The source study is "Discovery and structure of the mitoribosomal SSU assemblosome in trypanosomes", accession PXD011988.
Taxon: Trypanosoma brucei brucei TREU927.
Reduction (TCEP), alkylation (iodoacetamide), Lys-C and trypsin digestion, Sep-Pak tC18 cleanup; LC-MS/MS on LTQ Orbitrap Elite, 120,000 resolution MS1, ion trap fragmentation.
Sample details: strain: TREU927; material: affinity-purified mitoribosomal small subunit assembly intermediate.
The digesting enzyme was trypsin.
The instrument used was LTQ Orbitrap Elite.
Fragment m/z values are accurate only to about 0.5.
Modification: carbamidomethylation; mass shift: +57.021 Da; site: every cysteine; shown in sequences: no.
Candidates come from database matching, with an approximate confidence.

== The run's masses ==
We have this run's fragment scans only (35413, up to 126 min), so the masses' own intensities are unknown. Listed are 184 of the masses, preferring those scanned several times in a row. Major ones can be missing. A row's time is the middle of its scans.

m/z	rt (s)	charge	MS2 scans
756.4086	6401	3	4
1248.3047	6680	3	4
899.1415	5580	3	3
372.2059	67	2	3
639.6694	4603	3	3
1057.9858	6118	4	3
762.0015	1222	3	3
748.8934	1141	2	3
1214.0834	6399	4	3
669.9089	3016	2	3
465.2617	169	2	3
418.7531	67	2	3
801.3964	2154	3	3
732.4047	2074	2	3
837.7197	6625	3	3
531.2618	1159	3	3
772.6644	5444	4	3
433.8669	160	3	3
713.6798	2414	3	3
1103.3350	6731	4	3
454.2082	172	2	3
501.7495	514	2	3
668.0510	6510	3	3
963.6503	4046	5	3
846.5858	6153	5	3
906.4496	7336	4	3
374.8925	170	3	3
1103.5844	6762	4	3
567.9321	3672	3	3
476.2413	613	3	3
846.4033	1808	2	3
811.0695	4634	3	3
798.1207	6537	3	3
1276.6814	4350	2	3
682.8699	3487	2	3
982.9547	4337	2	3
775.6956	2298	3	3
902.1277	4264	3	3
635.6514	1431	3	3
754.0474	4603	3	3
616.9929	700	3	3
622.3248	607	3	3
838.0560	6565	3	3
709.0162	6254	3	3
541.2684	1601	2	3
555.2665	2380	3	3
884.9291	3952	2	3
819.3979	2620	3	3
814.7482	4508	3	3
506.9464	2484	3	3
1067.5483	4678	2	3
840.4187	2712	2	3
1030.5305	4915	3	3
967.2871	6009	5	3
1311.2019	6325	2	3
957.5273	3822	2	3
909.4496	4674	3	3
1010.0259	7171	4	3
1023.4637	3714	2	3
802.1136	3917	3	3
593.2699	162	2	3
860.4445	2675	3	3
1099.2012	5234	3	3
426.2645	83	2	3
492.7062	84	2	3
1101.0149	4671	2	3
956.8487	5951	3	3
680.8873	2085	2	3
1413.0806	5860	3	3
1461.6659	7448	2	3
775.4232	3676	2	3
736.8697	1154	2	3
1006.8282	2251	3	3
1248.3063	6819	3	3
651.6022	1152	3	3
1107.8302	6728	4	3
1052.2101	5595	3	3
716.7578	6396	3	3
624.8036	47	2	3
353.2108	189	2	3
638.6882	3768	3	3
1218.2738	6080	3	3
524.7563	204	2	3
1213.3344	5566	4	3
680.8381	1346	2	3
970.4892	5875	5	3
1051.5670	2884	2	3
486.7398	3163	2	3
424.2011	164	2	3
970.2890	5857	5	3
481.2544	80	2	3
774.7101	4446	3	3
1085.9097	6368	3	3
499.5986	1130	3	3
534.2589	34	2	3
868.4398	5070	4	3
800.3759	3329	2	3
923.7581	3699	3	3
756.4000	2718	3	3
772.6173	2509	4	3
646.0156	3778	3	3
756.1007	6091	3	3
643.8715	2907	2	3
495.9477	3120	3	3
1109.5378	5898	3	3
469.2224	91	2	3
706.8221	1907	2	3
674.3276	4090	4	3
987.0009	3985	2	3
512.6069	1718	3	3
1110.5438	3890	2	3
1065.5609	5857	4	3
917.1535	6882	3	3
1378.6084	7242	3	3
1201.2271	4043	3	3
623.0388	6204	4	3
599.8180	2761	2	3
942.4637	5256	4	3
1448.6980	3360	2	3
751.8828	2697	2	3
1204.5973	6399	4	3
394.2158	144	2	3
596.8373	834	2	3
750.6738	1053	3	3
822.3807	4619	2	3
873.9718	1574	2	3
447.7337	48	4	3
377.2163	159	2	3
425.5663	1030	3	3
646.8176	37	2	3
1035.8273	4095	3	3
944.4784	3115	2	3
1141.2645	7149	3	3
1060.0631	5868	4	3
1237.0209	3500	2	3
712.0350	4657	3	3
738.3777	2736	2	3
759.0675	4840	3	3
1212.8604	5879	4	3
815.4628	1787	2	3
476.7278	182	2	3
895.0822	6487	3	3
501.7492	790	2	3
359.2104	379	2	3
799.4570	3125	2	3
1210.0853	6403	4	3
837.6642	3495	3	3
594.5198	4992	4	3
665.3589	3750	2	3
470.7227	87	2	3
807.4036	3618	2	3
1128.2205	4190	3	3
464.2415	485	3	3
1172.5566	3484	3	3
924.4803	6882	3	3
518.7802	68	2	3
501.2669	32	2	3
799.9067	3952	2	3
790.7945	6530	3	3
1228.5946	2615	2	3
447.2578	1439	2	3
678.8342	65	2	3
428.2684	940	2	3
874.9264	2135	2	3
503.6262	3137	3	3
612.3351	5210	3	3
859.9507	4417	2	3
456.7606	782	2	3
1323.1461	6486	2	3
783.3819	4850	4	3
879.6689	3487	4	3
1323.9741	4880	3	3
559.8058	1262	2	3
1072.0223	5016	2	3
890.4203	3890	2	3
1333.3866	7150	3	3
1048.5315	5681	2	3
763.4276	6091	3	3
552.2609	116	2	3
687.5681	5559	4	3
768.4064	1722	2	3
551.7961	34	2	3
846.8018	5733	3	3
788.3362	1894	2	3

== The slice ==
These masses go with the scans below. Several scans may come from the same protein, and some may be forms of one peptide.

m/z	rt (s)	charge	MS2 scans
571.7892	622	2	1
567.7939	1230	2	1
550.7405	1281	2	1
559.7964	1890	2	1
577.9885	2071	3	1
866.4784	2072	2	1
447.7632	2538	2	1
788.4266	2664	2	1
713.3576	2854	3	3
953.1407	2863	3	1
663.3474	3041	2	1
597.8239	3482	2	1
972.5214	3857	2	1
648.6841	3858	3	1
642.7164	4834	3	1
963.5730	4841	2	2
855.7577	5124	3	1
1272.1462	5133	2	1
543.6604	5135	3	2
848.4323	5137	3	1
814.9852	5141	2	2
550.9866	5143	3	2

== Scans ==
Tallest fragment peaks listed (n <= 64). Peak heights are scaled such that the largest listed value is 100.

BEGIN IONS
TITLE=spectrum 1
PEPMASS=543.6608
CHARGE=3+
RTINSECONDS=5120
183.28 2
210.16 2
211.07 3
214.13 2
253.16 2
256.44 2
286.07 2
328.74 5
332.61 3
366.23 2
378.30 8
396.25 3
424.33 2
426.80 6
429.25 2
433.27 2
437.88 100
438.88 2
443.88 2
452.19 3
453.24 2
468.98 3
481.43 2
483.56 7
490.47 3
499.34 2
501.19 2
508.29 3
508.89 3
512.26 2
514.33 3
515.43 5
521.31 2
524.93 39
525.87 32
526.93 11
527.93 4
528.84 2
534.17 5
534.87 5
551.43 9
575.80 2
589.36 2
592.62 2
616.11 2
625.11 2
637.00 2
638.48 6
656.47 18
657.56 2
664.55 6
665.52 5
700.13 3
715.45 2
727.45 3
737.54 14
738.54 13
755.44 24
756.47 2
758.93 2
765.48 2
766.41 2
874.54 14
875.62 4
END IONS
Sequence: VTVNELVPLIVAFSK [very high, 99%]
Protein: RNA-editing substrate-binding complex 6 protein domain-containing protein (Tb05.26K5.120, Q57ZX7)
Peak labels: 551.43 = y5, 664.55 = y6, 874.54 = y8, 437.88 = y8^2+, 765.48 = y14^2+, 656.47 = b6, 755.44 = b7, 378.30 = b7^2+, 426.80 = b8^2+, 483.56 = b9^2+, 638.48 = b6-H2O, 737.54 = b7-H2O, 657.56 = b6 isotope, 756.47 = b7 isotope, 875.62 = y8 isotope

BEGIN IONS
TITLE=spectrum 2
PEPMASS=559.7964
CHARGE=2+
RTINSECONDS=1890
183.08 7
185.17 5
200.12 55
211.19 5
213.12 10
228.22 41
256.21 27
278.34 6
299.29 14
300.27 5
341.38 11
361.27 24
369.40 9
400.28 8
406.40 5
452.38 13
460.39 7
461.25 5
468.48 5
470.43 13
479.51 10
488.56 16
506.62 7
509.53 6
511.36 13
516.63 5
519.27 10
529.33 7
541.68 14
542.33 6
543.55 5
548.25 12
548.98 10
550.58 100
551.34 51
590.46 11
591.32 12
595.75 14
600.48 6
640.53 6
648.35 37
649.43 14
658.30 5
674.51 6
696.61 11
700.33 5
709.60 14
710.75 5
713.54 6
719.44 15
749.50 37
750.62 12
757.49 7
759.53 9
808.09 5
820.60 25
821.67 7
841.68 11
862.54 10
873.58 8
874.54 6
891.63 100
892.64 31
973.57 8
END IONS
Sequence: NIATEALQMK [very high, 99%]
Protein: RNA-editing substrate-binding complex 6 protein domain-containing protein (Tb05.26K5.120, Q57ZX7)
Peak labels: 278.34 = y2, 406.40 = y3, 519.27 = y4, 590.46 = y5, 719.44 = y6, 820.60 = y7, 891.63 = y8, 228.22 = b2, 299.29 = b3, 400.28 = b4, 529.33 = b5, 600.48 = b6, 713.54 = b7, 841.68 = b8, 873.58 = y8-H2O, 211.19 = b2-NH3, 511.36 = b5-H2O, 200.12 = a2, 550.58 = prec-H2O^2+, 821.67 = y7 isotope, 892.64 = y8 isotope

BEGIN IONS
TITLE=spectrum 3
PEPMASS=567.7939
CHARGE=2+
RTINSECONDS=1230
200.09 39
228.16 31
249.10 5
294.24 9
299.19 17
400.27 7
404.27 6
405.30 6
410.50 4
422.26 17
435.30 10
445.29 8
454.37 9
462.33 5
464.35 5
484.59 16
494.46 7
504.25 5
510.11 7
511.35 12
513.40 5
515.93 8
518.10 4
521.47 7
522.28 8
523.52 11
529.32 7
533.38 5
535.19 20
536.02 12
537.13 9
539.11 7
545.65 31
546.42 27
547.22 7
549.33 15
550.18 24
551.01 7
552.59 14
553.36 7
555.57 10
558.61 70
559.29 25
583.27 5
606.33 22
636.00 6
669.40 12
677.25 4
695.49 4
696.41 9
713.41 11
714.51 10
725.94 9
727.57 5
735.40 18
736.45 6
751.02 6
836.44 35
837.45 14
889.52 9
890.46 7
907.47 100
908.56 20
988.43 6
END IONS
Relative to scan 2, this peptide measures about 16.00 Da heavier. Shared peaks include that scan's b2, b3, b4, b5 and b7. Shifted by that mass: scan 2's y2 to 294.24, y3 to 422.26, y4 to 535.19, y5 to 606.33, y6 to 735.40.
Sequence: NIATEALQM[+15.9949]K [very high, 99%]
Protein: RNA-editing substrate-binding complex 6 protein domain-containing protein (Tb05.26K5.120, Q57ZX7)
Peak labels: 294.24 = y2, 422.26 = y3, 535.19 = y4, 606.33 = y5, 735.40 = y6, 836.44 = y7, 907.47 = y8, 454.37 = y8^2+, 228.16 = b2, 299.19 = b3, 400.27 = b4, 529.32 = b5, 713.41 = b7, 988.43 = b9, 404.27 = y3-H2O, 583.27 = b6-NH3, 695.49 = b7-H2O, 696.41 = b7-NH3, 200.09 = a2, 558.61 = prec-H2O^2+, 736.45 = y6 isotope, 837.45 = y7 isotope, 908.56 = y8 isotope

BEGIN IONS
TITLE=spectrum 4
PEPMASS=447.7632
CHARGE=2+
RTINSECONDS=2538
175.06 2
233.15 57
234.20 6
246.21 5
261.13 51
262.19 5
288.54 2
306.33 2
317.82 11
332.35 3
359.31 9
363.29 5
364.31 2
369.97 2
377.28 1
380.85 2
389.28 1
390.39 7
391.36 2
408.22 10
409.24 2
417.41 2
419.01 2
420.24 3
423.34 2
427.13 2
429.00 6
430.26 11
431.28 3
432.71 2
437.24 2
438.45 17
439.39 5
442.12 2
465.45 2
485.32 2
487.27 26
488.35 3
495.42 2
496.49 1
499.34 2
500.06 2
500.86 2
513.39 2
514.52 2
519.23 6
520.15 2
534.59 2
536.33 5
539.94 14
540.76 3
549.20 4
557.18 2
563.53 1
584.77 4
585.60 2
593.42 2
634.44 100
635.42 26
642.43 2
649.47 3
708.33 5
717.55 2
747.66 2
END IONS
Sequence: FLFGAIAR [very high, 99%]
Protein: RNA-editing substrate-binding complex 6 protein domain-containing protein (Tb05.26K5.120, Q57ZX7)
Peak labels: 175.06 = y1, 246.21 = y2, 359.31 = y3, 430.26 = y4, 487.27 = y5, 634.44 = y6, 317.82 = y6^2+, 261.13 = b2, 408.22 = b3, 536.33 = b5, 649.47 = b6, 233.15 = a2, 409.24 = b3 isotope, 431.28 = y4 isotope, 488.35 = y5 isotope, 635.42 = y6 isotope

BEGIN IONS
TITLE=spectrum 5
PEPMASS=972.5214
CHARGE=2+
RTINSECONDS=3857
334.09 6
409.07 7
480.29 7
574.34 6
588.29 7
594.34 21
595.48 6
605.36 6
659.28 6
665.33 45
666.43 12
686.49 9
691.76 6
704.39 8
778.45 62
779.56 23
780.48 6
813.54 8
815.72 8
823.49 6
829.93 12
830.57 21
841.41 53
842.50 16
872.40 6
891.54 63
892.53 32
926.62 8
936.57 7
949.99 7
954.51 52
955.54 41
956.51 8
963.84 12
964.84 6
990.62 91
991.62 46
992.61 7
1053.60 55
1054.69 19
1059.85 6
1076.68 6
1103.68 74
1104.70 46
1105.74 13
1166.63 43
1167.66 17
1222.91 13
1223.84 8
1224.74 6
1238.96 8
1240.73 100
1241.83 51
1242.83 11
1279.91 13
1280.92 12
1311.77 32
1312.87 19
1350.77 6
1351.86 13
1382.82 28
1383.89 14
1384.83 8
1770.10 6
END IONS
Sequence: VGEFEAAHLVILANAFSR [very high, 99%]
Protein: RNA-editing substrate-binding complex 6 protein domain-containing protein (Tb05.26K5.120, Q57ZX7)
Peak labels: 480.29 = y4, 594.34 = y5, 665.33 = y6, 778.45 = y7, 891.54 = y8, 990.62 = y9, 1103.68 = y10, 1240.73 = y11, 1311.77 = y12, 1382.82 = y13, 829.93 = y15^2+, 704.39 = b7, 841.41 = b8, 954.51 = b9, 1053.60 = b10, 1166.63 = b11, 1279.91 = b12, 1350.77 = b13, 823.49 = b8-H2O, 936.57 = b9-H2O, 605.36 = a6, 813.54 = a8, 963.84 = prec-H2O^2+, 595.48 = y5 isotope, 666.43 = y6 isotope, 779.56 = y7 isotope, 842.50 = b8 isotope, 892.53 = y8 isotope, 991.62 = y9 isotope, 1054.69 = b10 isotope, 1104.70 = y10 isotope, 1167.66 = b11 isotope, 1241.83 = y11 isotope, 1280.92 = b12 isotope, 1312.87 = y12 isotope, 1383.89 = y13 isotope

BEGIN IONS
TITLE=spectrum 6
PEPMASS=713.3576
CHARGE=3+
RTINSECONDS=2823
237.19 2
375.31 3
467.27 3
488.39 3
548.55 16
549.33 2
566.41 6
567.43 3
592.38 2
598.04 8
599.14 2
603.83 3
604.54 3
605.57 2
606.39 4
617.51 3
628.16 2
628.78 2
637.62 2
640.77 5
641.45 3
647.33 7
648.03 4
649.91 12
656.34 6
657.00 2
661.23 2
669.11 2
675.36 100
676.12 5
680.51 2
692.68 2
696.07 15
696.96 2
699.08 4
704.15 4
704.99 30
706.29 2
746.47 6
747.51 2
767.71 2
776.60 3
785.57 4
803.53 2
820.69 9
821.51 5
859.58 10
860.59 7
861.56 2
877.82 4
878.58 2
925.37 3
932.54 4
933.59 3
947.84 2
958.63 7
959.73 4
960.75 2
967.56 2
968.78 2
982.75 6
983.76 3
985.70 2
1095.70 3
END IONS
Sequence: unidentified

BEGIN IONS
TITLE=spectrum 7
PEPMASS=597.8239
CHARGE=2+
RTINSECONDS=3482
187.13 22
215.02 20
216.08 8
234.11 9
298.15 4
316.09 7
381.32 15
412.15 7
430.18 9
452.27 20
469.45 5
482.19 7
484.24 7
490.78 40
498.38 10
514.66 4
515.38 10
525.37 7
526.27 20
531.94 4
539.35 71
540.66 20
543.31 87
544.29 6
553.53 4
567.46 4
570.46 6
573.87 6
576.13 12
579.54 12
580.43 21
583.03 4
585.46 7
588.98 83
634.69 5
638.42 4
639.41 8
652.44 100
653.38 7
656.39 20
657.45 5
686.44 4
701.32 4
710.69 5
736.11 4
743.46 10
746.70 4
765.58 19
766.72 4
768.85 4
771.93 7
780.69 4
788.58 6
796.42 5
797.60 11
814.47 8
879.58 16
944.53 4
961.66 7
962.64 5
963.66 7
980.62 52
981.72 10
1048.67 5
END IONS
Sequence: DVTNIISAFSK [very high, 99%]
Protein: RNA-editing substrate-binding complex 6 protein domain-containing protein (Tb05.26K5.120, Q57ZX7)
Peak labels: 234.11 = y2, 381.32 = y3, 452.27 = y4, 539.35 = y5, 652.44 = y6, 765.58 = y7, 879.58 = y8, 980.62 = y9, 490.78 = y9^2+, 540.66 = y10^2+, 215.02 = b2, 316.09 = b3, 430.18 = b4, 543.31 = b5, 656.39 = b6, 743.46 = b7, 814.47 = b8, 961.66 = b9, 1048.67 = b10, 963.66 = y9-NH3, 298.15 = b3-H2O, 412.15 = b4-H2O, 525.37 = b5-H2O, 526.27 = b5-NH3, 638.42 = b6-H2O, 639.41 = b6-NH3, 796.42 = b8-H2O, 944.53 = b9-NH3, 187.13 = a2, 515.38 = a5, 588.98 = prec-H2O^2+, 544.29 = b5 isotope, 653.38 = y6 isotope, 657.45 = b6 isotope, 766.72 = y7 isotope, 981.72 = y9 isotope

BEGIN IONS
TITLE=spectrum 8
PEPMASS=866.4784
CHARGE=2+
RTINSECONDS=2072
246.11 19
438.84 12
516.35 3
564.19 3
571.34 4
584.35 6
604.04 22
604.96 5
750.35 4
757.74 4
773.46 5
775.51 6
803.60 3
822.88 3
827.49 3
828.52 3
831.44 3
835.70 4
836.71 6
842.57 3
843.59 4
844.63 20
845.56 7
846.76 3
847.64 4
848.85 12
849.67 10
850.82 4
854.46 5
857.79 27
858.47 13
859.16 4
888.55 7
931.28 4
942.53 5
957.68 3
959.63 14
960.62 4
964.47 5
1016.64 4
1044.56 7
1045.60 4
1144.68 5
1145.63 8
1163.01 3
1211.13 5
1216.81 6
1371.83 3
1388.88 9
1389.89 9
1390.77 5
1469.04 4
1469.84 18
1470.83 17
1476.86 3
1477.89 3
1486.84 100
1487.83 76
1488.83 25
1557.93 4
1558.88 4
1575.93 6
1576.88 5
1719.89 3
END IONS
Sequence: RVLFATSIAGQNLDAR [very high, 99%]
Protein: RNA-editing substrate-binding complex 6 protein domain-containing protein (Tb05.26K5.120, Q57ZX7)
Peak labels: 246.11 = y2, 773.46 = y7, 844.63 = y8, 957.68 = y9, 1044.56 = y10, 1145.63 = y11, 1216.81 = y12, 1476.86 = y14, 1575.93 = y15, 516.35 = b4, 775.51 = b7, 888.55 = b8, 959.63 = b9, 1016.64 = b10, 1144.68 = b11, 1371.83 = b13, 1486.84 = b14, 571.34 = y5-NH3, 827.49 = y8-NH3, 1558.88 = y15-NH3, 942.53 = b9-NH3, 1469.84 = b14-NH3, 857.79 = prec-H2O^2+, 845.56 = y8 isotope, 960.62 = b9 isotope, 1045.60 = y10 isotope, 1470.83 = b14-NH3 isotope, 1477.89 = y14 isotope, 1487.83 = b14 isotope, 1576.88 = y15 isotope

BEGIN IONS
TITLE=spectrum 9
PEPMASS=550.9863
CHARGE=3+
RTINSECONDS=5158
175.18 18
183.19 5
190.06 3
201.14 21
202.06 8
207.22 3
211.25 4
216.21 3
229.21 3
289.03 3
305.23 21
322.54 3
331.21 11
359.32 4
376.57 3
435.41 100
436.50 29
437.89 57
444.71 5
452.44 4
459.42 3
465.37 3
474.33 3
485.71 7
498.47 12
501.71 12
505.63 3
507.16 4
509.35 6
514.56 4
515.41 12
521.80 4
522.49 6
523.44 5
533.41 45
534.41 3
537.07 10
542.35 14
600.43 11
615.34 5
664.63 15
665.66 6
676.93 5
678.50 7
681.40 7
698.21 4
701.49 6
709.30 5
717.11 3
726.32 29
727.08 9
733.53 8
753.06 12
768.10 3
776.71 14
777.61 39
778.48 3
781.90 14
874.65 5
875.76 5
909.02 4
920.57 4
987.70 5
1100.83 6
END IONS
Sequence: no reliable match

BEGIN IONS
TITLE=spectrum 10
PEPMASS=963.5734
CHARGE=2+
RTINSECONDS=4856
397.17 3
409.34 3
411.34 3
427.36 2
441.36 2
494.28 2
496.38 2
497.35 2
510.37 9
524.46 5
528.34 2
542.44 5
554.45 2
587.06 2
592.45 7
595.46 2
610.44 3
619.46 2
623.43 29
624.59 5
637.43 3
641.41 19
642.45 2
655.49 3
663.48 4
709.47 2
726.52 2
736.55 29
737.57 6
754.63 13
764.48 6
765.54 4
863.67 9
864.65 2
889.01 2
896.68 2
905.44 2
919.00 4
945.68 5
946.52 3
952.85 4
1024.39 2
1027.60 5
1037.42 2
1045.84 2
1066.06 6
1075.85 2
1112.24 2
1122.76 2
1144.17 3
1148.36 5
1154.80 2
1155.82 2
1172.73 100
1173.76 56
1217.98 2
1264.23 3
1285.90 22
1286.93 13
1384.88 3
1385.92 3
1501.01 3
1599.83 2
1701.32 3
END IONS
Sequence: LITVDVLPIVVTACATLK [very high, 99%]
Protein: RNA-editing substrate-binding complex 6 protein domain-containing protein (Tb05.26K5.120, Q57ZX7)
Peak labels: 592.45 = y5, 663.48 = y6, 764.48 = y7, 863.67 = y8, 1075.85 = y10, 1172.73 = y11, 587.06 = y11^2+, 1285.90 = y12, 1384.88 = y13, 542.44 = b5, 641.41 = b6, 754.63 = b7, 945.68 = y9-NH3, 1154.80 = y11-H2O, 409.34 = b4-H2O, 524.46 = b5-H2O, 623.43 = b6-H2O, 736.55 = b7-H2O, 1045.84 = b10-H2O, 726.52 = a7, 624.59 = b6-H2O isotope, 642.45 = b6 isotope, 765.54 = y7 isotope, 864.65 = y8 isotope, 946.52 = y9-NH3 isotope, 1173.76 = y11 isotope, 1286.93 = y12 isotope, 1385.92 = y13 isotope

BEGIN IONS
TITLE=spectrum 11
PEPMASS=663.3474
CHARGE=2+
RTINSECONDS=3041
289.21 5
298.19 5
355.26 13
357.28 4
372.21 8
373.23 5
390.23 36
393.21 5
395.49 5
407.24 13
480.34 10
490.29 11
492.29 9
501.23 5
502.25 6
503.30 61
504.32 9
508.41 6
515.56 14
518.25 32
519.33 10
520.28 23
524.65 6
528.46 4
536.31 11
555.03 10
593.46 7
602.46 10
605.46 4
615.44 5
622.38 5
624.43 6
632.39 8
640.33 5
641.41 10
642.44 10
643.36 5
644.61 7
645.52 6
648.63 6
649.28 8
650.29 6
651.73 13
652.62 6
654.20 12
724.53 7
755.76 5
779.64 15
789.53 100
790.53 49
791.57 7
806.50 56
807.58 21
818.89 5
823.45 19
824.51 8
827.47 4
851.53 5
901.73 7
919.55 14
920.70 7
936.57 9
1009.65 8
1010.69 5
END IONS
Sequence: YDQLFGVLTNR [very high, 99%]
Protein: RNA-editing substrate-binding complex 6 protein domain-containing protein (Tb05.26K5.120, Q57ZX7)
Peak labels: 289.21 = y2, 390.23 = y3, 503.30 = y4, 602.46 = y5, 806.50 = y7, 919.55 = y8, 407.24 = b3, 520.28 = b4, 823.45 = b7, 936.57 = b8, 372.21 = y3-H2O, 641.41 = y6-H2O, 642.44 = y6-NH3, 502.25 = b4-H2O, 649.28 = b5-H2O, 492.29 = a4, 654.20 = prec-H2O^2+, 504.32 = y4 isotope, 643.36 = y6-NH3 isotope, 807.58 = y7 isotope, 824.51 = b7 isotope, 920.70 = y8 isotope

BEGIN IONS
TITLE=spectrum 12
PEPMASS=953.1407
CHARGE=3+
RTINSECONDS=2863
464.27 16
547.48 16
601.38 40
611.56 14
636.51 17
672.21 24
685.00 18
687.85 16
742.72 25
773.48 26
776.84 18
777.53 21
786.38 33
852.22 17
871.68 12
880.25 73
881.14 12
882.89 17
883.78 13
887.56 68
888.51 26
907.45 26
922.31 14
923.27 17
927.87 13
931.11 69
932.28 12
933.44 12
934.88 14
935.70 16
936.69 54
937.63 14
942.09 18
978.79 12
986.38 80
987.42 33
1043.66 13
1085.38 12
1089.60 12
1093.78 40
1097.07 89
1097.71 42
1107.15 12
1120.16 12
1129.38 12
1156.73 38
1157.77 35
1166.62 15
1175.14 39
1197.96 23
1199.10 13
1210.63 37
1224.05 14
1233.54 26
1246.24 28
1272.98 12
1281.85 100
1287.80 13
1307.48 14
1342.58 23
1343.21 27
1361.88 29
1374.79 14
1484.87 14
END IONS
Sequence: RLASHAASIADQFDAM[+15.9949]GLVNTAHAFAR [very high, 99%]
Protein: RNA-editing substrate-binding complex 6 protein domain-containing protein (Tb05.26K5.120, Q57ZX7)
Peak labels: 464.27 = y4, 601.38 = y5, 773.48 = y7, 887.56 = y8, 1156.73 = y11, 1374.79 = y13, 687.85 = y13^2+, 882.89 = y16^2+, 636.51 = b6, 907.45 = b9, 978.79 = b10, 611.56 = b12^2+, 685.00 = b13^2+, 742.72 = b14^2+, 880.25 = b17^2+, 936.69 = b18^2+, 1129.38 = b22^2+, 1197.96 = b23^2+, 1233.54 = b24^2+, 1120.16 = b22-H2O^2+, 547.48 = b11^2+ or b5-H2O, 986.38 = y9 or b19^2+, 1093.78 = b21^2+ or b11, 888.51 = y8 isotope, 1157.77 = y11 isotope

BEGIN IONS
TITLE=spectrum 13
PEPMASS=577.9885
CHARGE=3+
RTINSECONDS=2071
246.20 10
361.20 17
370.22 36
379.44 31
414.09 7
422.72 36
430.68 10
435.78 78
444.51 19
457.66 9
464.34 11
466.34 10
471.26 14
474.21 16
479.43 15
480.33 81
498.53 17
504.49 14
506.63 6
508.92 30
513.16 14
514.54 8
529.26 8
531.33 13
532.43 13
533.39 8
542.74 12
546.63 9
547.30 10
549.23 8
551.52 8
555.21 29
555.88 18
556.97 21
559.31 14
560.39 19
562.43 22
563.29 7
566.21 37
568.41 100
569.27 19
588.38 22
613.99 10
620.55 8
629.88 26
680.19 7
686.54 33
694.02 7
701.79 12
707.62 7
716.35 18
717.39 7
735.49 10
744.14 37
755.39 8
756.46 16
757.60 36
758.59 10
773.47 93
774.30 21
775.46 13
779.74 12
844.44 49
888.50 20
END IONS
The same neutral mass as scan 8, in a different charge state and at about the same time. Shared peaks include that scan's b8, y2, y7 and y8.
Sequence: RVLFATSIAGQNLDAR [very high, 99%]
Protein: RNA-editing substrate-binding complex 6 protein domain-containing protein (Tb05.26K5.120, Q57ZX7)
Peak labels: 246.20 = y2, 361.20 = y3, 474.21 = y4, 588.38 = y5, 716.35 = y6, 773.47 = y7, 844.44 = y8, 422.72 = y8^2+, 479.43 = y9^2+, 888.50 = b8, 480.33 = b9^2+, 508.92 = b10^2+, 629.88 = b12^2+, 686.54 = b13^2+, 744.14 = b14^2+, 755.39 = y7-H2O, 435.78 = b8-H2O^2+, 717.39 = y6 isotope, 774.30 = y7 isotope

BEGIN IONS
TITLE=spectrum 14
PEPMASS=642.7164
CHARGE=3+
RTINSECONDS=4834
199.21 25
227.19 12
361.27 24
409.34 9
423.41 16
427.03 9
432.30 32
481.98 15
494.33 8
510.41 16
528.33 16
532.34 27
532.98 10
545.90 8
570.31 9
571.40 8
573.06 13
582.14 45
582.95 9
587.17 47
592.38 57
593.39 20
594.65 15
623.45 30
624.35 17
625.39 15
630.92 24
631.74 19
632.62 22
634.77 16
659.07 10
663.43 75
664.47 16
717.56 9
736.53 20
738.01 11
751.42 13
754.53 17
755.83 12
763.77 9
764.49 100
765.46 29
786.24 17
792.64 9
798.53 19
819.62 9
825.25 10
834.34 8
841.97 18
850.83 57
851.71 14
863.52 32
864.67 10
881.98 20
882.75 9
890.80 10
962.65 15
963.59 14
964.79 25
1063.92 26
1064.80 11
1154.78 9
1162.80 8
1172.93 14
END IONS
Same neutral mass as scan 10, at another charge and at about the same time. Recurring here: that scan's b7, y5, y6, y7, y8 and y11^2+.
Sequence: LITVDVLPIVVTACATLK [very high, 99%]
Protein: RNA-editing substrate-binding complex 6 protein domain-containing protein (Tb05.26K5.120, Q57ZX7)
Peak labels: 361.27 = y3, 432.30 = y4, 592.38 = y5, 663.43 = y6, 764.49 = y7, 863.52 = y8, 962.65 = y9, 481.98 = y9^2+, 587.17 = y11^2+, 850.83 = y16^2+, 227.19 = b2, 754.53 = b7, 964.79 = b9, 532.34 = b10^2+, 1162.80 = b11, 582.14 = b11^2+, 632.62 = b12^2+, 834.34 = b16^2+, 890.80 = b17^2+, 409.34 = b4-H2O, 736.53 = b7-H2O, 573.06 = b11-H2O^2+, 659.07 = b13-H2O^2+, 825.25 = b16-H2O^2+, 199.21 = a2, 623.45 = b6-H2O or b12-H2O^2+, 593.39 = y5 isotope, 664.47 = y6 isotope, 765.46 = y7 isotope, 864.67 = y8 isotope

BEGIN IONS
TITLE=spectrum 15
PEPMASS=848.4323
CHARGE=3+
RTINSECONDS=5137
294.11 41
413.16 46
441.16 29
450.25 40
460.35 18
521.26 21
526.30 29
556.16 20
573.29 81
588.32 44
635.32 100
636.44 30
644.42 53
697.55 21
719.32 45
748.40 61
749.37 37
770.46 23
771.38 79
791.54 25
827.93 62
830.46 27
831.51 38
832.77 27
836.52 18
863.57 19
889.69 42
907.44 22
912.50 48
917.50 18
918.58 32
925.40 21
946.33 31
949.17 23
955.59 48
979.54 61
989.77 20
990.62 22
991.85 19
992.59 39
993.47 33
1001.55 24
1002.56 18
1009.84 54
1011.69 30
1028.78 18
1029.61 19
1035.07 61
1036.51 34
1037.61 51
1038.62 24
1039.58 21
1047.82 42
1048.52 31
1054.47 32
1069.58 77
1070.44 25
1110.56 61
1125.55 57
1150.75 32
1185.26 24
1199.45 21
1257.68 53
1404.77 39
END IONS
Sequence: AVELIDEFNAQYISTTLNAFQR [high, 90%]
Protein: RNA-editing substrate-binding complex 6 protein domain-containing protein (Tb05.26K5.120, Q57ZX7)
Peak labels: 450.25 = y3, 521.26 = y4, 635.32 = y5, 748.40 = y6, 1037.61 = y9, 1150.75 = y10, 1009.84 = y17^2+, 413.16 = b4, 526.30 = b5, 770.46 = b7, 917.50 = b8, 697.55 = b12^2+, 1047.82 = b19^2+, 1185.26 = b21^2+, 636.44 = y5 isotope, 749.37 = y6 isotope, 1038.62 = y9 isotope

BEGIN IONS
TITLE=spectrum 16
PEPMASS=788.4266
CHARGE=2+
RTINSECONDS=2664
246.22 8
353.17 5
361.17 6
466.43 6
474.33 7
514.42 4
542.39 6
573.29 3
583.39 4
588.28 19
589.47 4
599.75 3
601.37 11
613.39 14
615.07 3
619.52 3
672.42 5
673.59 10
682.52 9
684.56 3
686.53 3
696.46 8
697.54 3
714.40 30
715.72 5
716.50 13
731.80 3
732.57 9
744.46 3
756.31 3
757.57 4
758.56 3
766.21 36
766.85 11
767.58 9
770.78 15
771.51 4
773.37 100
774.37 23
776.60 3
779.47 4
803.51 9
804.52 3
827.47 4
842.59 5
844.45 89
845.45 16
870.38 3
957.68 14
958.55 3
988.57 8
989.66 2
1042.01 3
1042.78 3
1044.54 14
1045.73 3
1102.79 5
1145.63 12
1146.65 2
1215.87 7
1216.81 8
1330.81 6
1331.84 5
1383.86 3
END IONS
Compared with scan 8, this peptide measures about 156.10 Da lighter. Recurring here: that scan's y2, y7, y8, y9, y10, y11 and y12. Shifted by that mass: scan 8's b7 to 619.52 (b6 here), b8 to 732.57 (b7 here), b9 to 803.51 (b8 here), b11 to 988.57 (b10 here), b14 to 1330.81 (b13 here).
Sequence: VLFATSIAGQNLDAR [very high, 99%]
Protein: RNA-editing substrate-binding complex 6 protein domain-containing protein (Tb05.26K5.120, Q57ZX7)
Peak labels: 246.22 = y2, 361.17 = y3, 474.33 = y4, 588.28 = y5, 716.50 = y6, 773.37 = y7, 844.45 = y8, 957.68 = y9, 1044.54 = y10, 1145.63 = y11, 573.29 = y11^2+, 1216.81 = y12, 682.52 = y13^2+, 619.52 = b6, 732.57 = b7, 803.51 = b8, 988.57 = b10, 1330.81 = b13, 756.31 = y7-NH3, 827.47 = y8-NH3, 673.59 = y13-H2O^2+, 514.42 = b5-H2O, 601.37 = b6-H2O, 714.40 = b7-H2O, 842.59 = b9-H2O, 1383.86 = b14-H2O, 779.47 = prec-H2O^2+, 589.47 = y5 isotope, 774.37 = y7 isotope, 804.52 = b8 isotope, 845.45 = y8 isotope, 958.55 = y9 isotope, 989.66 = b10 isotope, 1045.73 = y10 isotope, 1146.65 = y11 isotope, 1331.84 = b13 isotope

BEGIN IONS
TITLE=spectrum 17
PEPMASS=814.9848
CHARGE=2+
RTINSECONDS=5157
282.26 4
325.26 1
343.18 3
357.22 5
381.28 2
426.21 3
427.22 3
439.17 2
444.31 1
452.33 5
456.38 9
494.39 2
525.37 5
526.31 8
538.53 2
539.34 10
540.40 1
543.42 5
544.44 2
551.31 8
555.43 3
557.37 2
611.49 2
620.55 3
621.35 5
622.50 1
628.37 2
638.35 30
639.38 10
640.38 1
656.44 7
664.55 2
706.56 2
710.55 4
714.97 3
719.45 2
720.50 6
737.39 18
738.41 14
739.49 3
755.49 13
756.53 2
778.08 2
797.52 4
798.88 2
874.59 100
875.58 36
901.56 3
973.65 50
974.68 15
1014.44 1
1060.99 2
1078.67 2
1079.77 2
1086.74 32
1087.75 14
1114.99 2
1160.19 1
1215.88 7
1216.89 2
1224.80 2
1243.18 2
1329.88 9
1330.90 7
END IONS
The same neutral mass as scan 1, at another charge. Recurring here: scan 1's b6, b7, y5 and y8.
Sequence: VTVNELVPLIVAFSK [very high, 99%]
Protein: RNA-editing substrate-binding complex 6 protein domain-containing protein (Tb05.26K5.120, Q57ZX7)
Peak labels: 381.28 = y3, 452.33 = y4, 551.31 = y5, 874.59 = y8, 973.65 = y9, 1086.74 = y10, 1215.88 = y11, 1329.88 = y12, 714.97 = y13^2+, 543.42 = b5, 656.44 = b6, 755.49 = b7, 1078.67 = b10, 282.26 = b3-H2O, 525.37 = b5-H2O, 526.31 = b5-NH3, 638.35 = b6-H2O, 737.39 = b7-H2O, 544.44 = b5 isotope, 756.53 = b7 isotope, 875.58 = y8 isotope, 974.68 = y9 isotope, 1079.77 = b10 isotope, 1087.75 = y10 isotope, 1216.89 = y11 isotope, 1330.90 = y12 isotope

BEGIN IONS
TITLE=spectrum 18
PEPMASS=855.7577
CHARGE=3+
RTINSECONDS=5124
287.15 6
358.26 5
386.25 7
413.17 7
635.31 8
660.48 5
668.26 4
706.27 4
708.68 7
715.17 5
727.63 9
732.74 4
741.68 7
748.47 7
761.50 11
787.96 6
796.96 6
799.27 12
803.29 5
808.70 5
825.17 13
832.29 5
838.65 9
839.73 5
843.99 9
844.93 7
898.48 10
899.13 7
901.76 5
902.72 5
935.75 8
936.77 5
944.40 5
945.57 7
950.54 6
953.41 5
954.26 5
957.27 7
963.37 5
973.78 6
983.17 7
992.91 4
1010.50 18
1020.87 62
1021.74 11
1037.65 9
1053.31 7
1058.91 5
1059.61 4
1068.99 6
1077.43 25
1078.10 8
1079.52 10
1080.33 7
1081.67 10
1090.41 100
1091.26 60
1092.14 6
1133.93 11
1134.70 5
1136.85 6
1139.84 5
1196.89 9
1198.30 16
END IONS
Sequence: no reliable match

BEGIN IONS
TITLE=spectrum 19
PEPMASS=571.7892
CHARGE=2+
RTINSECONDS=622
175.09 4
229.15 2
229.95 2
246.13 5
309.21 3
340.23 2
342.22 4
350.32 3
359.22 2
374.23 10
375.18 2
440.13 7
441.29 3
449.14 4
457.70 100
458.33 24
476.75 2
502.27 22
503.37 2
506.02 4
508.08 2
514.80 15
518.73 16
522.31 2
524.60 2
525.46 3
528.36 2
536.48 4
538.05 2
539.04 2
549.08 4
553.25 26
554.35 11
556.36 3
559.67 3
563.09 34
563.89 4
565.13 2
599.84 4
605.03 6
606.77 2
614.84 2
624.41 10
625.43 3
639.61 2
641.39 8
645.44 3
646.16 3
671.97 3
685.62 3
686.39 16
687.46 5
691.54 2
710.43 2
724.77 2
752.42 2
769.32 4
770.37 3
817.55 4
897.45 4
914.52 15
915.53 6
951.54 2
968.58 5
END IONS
Sequence: GGNPMLAQQAR [very high, 99%]
Protein: RNA-editing substrate-binding complex 6 protein domain-containing protein (Tb05.26K5.120, Q57ZX7)
Peak labels: 175.09 = y1, 246.13 = y2, 374.23 = y3, 502.27 = y4, 686.39 = y6, 817.55 = y7, 914.52 = y8, 457.70 = y8^2+, 514.80 = y9^2+, 641.39 = b7, 769.32 = b8, 968.58 = b10, 556.36 = y5-NH3, 309.21 = b4-NH3, 440.13 = b5-NH3, 553.25 = b6-NH3, 624.41 = b7-NH3, 752.42 = b8-NH3, 563.09 = prec-H2O^2+, 375.18 = y3 isotope, 503.37 = y4 isotope, 554.35 = b6-NH3 isotope, 625.43 = b7-NH3 isotope, 687.46 = y6 isotope, 770.37 = b8 isotope, 915.53 = y8 isotope

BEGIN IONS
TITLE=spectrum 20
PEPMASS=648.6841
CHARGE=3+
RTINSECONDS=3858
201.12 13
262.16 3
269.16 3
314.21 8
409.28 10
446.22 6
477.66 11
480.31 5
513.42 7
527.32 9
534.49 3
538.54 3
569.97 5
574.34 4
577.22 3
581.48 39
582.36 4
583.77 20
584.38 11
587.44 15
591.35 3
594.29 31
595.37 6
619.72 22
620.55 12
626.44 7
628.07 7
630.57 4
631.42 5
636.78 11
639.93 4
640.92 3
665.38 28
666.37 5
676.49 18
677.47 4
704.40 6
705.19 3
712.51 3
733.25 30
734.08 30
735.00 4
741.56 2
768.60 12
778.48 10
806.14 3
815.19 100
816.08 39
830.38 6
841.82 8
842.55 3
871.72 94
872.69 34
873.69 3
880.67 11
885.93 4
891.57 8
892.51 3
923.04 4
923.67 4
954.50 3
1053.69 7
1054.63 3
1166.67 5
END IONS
Same neutral mass as scan 5, at another charge and at about the same time. The peaks in common include scan 5's b9, b10, b11, y4, y5, y6, y7 and y8.
Sequence: VGEFEAAHLVILANAFSR [very high, 99%]
Protein: RNA-editing substrate-binding complex 6 protein domain-containing protein (Tb05.26K5.120, Q57ZX7)
Peak labels: 262.16 = y2, 409.28 = y3, 480.31 = y4, 594.29 = y5, 665.38 = y6, 778.48 = y7, 891.57 = y8, 923.04 = y17^2+, 704.40 = b7, 954.50 = b9, 477.66 = b9^2+, 1053.69 = b10, 527.32 = b10^2+, 1166.67 = b11, 583.77 = b11^2+, 733.25 = b14^2+, 768.60 = b15^2+, 841.82 = b16^2+, 631.42 = b12-H2O^2+, 595.37 = y5 isotope, 666.37 = y6 isotope, 892.51 = y8 isotope, 1054.63 = b10 isotope

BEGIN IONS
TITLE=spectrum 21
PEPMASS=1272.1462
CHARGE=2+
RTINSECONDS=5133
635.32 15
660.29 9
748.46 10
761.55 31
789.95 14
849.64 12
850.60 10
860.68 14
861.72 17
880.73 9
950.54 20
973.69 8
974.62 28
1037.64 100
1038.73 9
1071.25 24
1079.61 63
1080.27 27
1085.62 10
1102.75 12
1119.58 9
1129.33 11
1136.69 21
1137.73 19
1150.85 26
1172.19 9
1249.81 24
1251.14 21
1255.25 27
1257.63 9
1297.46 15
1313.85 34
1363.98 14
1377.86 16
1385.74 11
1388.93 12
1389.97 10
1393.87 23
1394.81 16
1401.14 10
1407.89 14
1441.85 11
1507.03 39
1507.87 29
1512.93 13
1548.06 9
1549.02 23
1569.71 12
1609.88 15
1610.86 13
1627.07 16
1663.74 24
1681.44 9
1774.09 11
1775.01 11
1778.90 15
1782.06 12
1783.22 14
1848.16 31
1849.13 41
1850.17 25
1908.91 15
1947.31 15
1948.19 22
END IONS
The same neutral mass as scan 15, at another charge and at about the same time. Shared peaks include that scan's y5, y6, y9 and y10.
Sequence: AVELIDEFNAQYISTTLNAFQR [very high, 99%]
Protein: RNA-editing substrate-binding complex 6 protein domain-containing protein (Tb05.26K5.120, Q57ZX7)
Peak labels: 635.32 = y5, 748.46 = y6, 849.64 = y7, 950.54 = y8, 1037.64 = y9, 1150.85 = y10, 1313.85 = y11, 1441.85 = y12, 1512.93 = y13, 1627.07 = y14, 1774.09 = y15, 1102.75 = b10, 1393.87 = b12, 1507.03 = b13, 1609.88 = y14-NH3, 1085.62 = b10-NH3, 1038.73 = y9 isotope, 1394.81 = b12 isotope, 1507.87 = b13 isotope, 1610.86 = y14-NH3 isotope, 1775.01 = y15 isotope

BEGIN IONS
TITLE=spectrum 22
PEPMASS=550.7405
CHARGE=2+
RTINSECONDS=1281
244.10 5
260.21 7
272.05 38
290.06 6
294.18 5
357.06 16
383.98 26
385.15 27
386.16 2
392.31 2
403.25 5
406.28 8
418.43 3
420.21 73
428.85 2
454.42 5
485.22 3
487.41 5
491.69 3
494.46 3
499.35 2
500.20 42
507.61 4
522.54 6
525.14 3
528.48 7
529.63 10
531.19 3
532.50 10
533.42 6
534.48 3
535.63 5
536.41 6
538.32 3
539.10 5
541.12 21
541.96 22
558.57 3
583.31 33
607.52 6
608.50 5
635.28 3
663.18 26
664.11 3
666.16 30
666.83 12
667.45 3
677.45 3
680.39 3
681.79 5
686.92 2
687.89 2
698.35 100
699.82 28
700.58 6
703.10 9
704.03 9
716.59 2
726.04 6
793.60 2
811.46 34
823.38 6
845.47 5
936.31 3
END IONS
Sequence: ECIDYCLK [high, 90%]
Protein: RNA-editing substrate-binding complex 6 protein domain-containing protein (Tb05.26K5.120, Q57ZX7)
Peak labels: 260.21 = y2, 420.21 = y3, 583.31 = y4, 698.35 = y5, 811.46 = y6, 406.28 = y6^2+, 290.06 = b2, 680.39 = y5-H2O, 272.05 = b2-H2O, 385.15 = b3-H2O, 500.20 = b4-H2O, 663.18 = b5-H2O, 823.38 = b6-H2O, 936.31 = b7-H2O, 541.96 = prec-H2O^2+, 664.11 = b5-H2O isotope

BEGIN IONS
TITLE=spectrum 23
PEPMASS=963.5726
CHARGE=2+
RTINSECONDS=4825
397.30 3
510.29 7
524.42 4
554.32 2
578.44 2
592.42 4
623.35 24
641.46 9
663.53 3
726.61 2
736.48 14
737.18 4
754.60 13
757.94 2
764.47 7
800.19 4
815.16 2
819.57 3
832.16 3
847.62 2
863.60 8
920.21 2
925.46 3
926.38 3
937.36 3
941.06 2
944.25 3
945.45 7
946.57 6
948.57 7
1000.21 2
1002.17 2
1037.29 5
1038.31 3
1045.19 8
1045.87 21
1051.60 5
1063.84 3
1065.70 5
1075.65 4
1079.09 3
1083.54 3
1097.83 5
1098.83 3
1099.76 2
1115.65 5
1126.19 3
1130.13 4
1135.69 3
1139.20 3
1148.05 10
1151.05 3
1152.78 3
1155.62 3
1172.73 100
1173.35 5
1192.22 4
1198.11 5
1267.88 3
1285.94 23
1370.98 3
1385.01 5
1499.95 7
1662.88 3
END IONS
Same precursor as scan 10. Recurring here: that scan's y5, y6, y7, y8, y10, y11, y12 and y13.
Sequence: LITVDVLPIVVTACATLK [very high, 99%]
Protein: RNA-editing substrate-binding complex 6 protein domain-containing protein (Tb05.26K5.120, Q57ZX7)
Peak labels: 592.42 = y5, 663.53 = y6, 764.47 = y7, 863.60 = y8, 1075.65 = y10, 1172.73 = y11, 1285.94 = y12, 1385.01 = y13, 1499.95 = y14, 800.19 = y15^2+, 641.46 = b6, 754.60 = b7, 1063.84 = b10, 1267.88 = y12-H2O, 524.42 = b5-H2O, 623.35 = b6-H2O, 736.48 = b7-H2O, 1045.87 = b10-H2O, 726.61 = a7

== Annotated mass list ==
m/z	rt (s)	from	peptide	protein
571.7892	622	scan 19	GGNPMLAQQAR	Tb05.26K5.120
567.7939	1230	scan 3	NIATEALQM[+15.9949]K	Tb05.26K5.120
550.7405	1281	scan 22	ECIDYCLK	Tb05.26K5.120
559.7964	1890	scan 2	NIATEALQMK	Tb05.26K5.120
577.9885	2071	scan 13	RVLFATSIAGQNLDAR	Tb05.26K5.120
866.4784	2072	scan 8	RVLFATSIAGQNLDAR	Tb05.26K5.120
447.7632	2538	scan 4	FLFGAIAR	Tb05.26K5.120
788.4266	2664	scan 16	VLFATSIAGQNLDAR	Tb05.26K5.120
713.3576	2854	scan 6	unknown	-
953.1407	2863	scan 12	RLASHAASIADQFDAM[+15.9949]GLVNTAHAFAR	Tb05.26K5.120
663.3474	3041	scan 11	YDQLFGVLTNR	Tb05.26K5.120
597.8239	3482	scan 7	DVTNIISAFSK	Tb05.26K5.120
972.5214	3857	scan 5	VGEFEAAHLVILANAFSR	Tb05.26K5.120
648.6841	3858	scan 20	VGEFEAAHLVILANAFSR	Tb05.26K5.120
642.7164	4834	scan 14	LITVDVLPIVVTACATLK	Tb05.26K5.120
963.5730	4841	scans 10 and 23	LITVDVLPIVVTACATLK	Tb05.26K5.120
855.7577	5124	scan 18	unknown	-
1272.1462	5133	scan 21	AVELIDEFNAQYISTTLNAFQR	Tb05.26K5.120
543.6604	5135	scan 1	VTVNELVPLIVAFSK	Tb05.26K5.120
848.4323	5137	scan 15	AVELIDEFNAQYISTTLNAFQR	Tb05.26K5.120
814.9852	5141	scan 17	VTVNELVPLIVAFSK	Tb05.26K5.120
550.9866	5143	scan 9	unknown	-

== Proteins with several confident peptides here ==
- Scans 1, 2, 3, 4, 5, 7, 8, 10, 11, 12, 13, 14, 15, 16, 17, 19, 20, 21, 22 and 23: 13 peptides of RNA-editing substrate-binding complex 6 protein domain-containing protein (Tb05.26K5.120, Q57ZX7). These scans cover residues 65-74, 81-107, 130-137, 141-158, 184-194, 216-233, 240-247, 256-270, 312-344 and 392-418 of its 516 residues.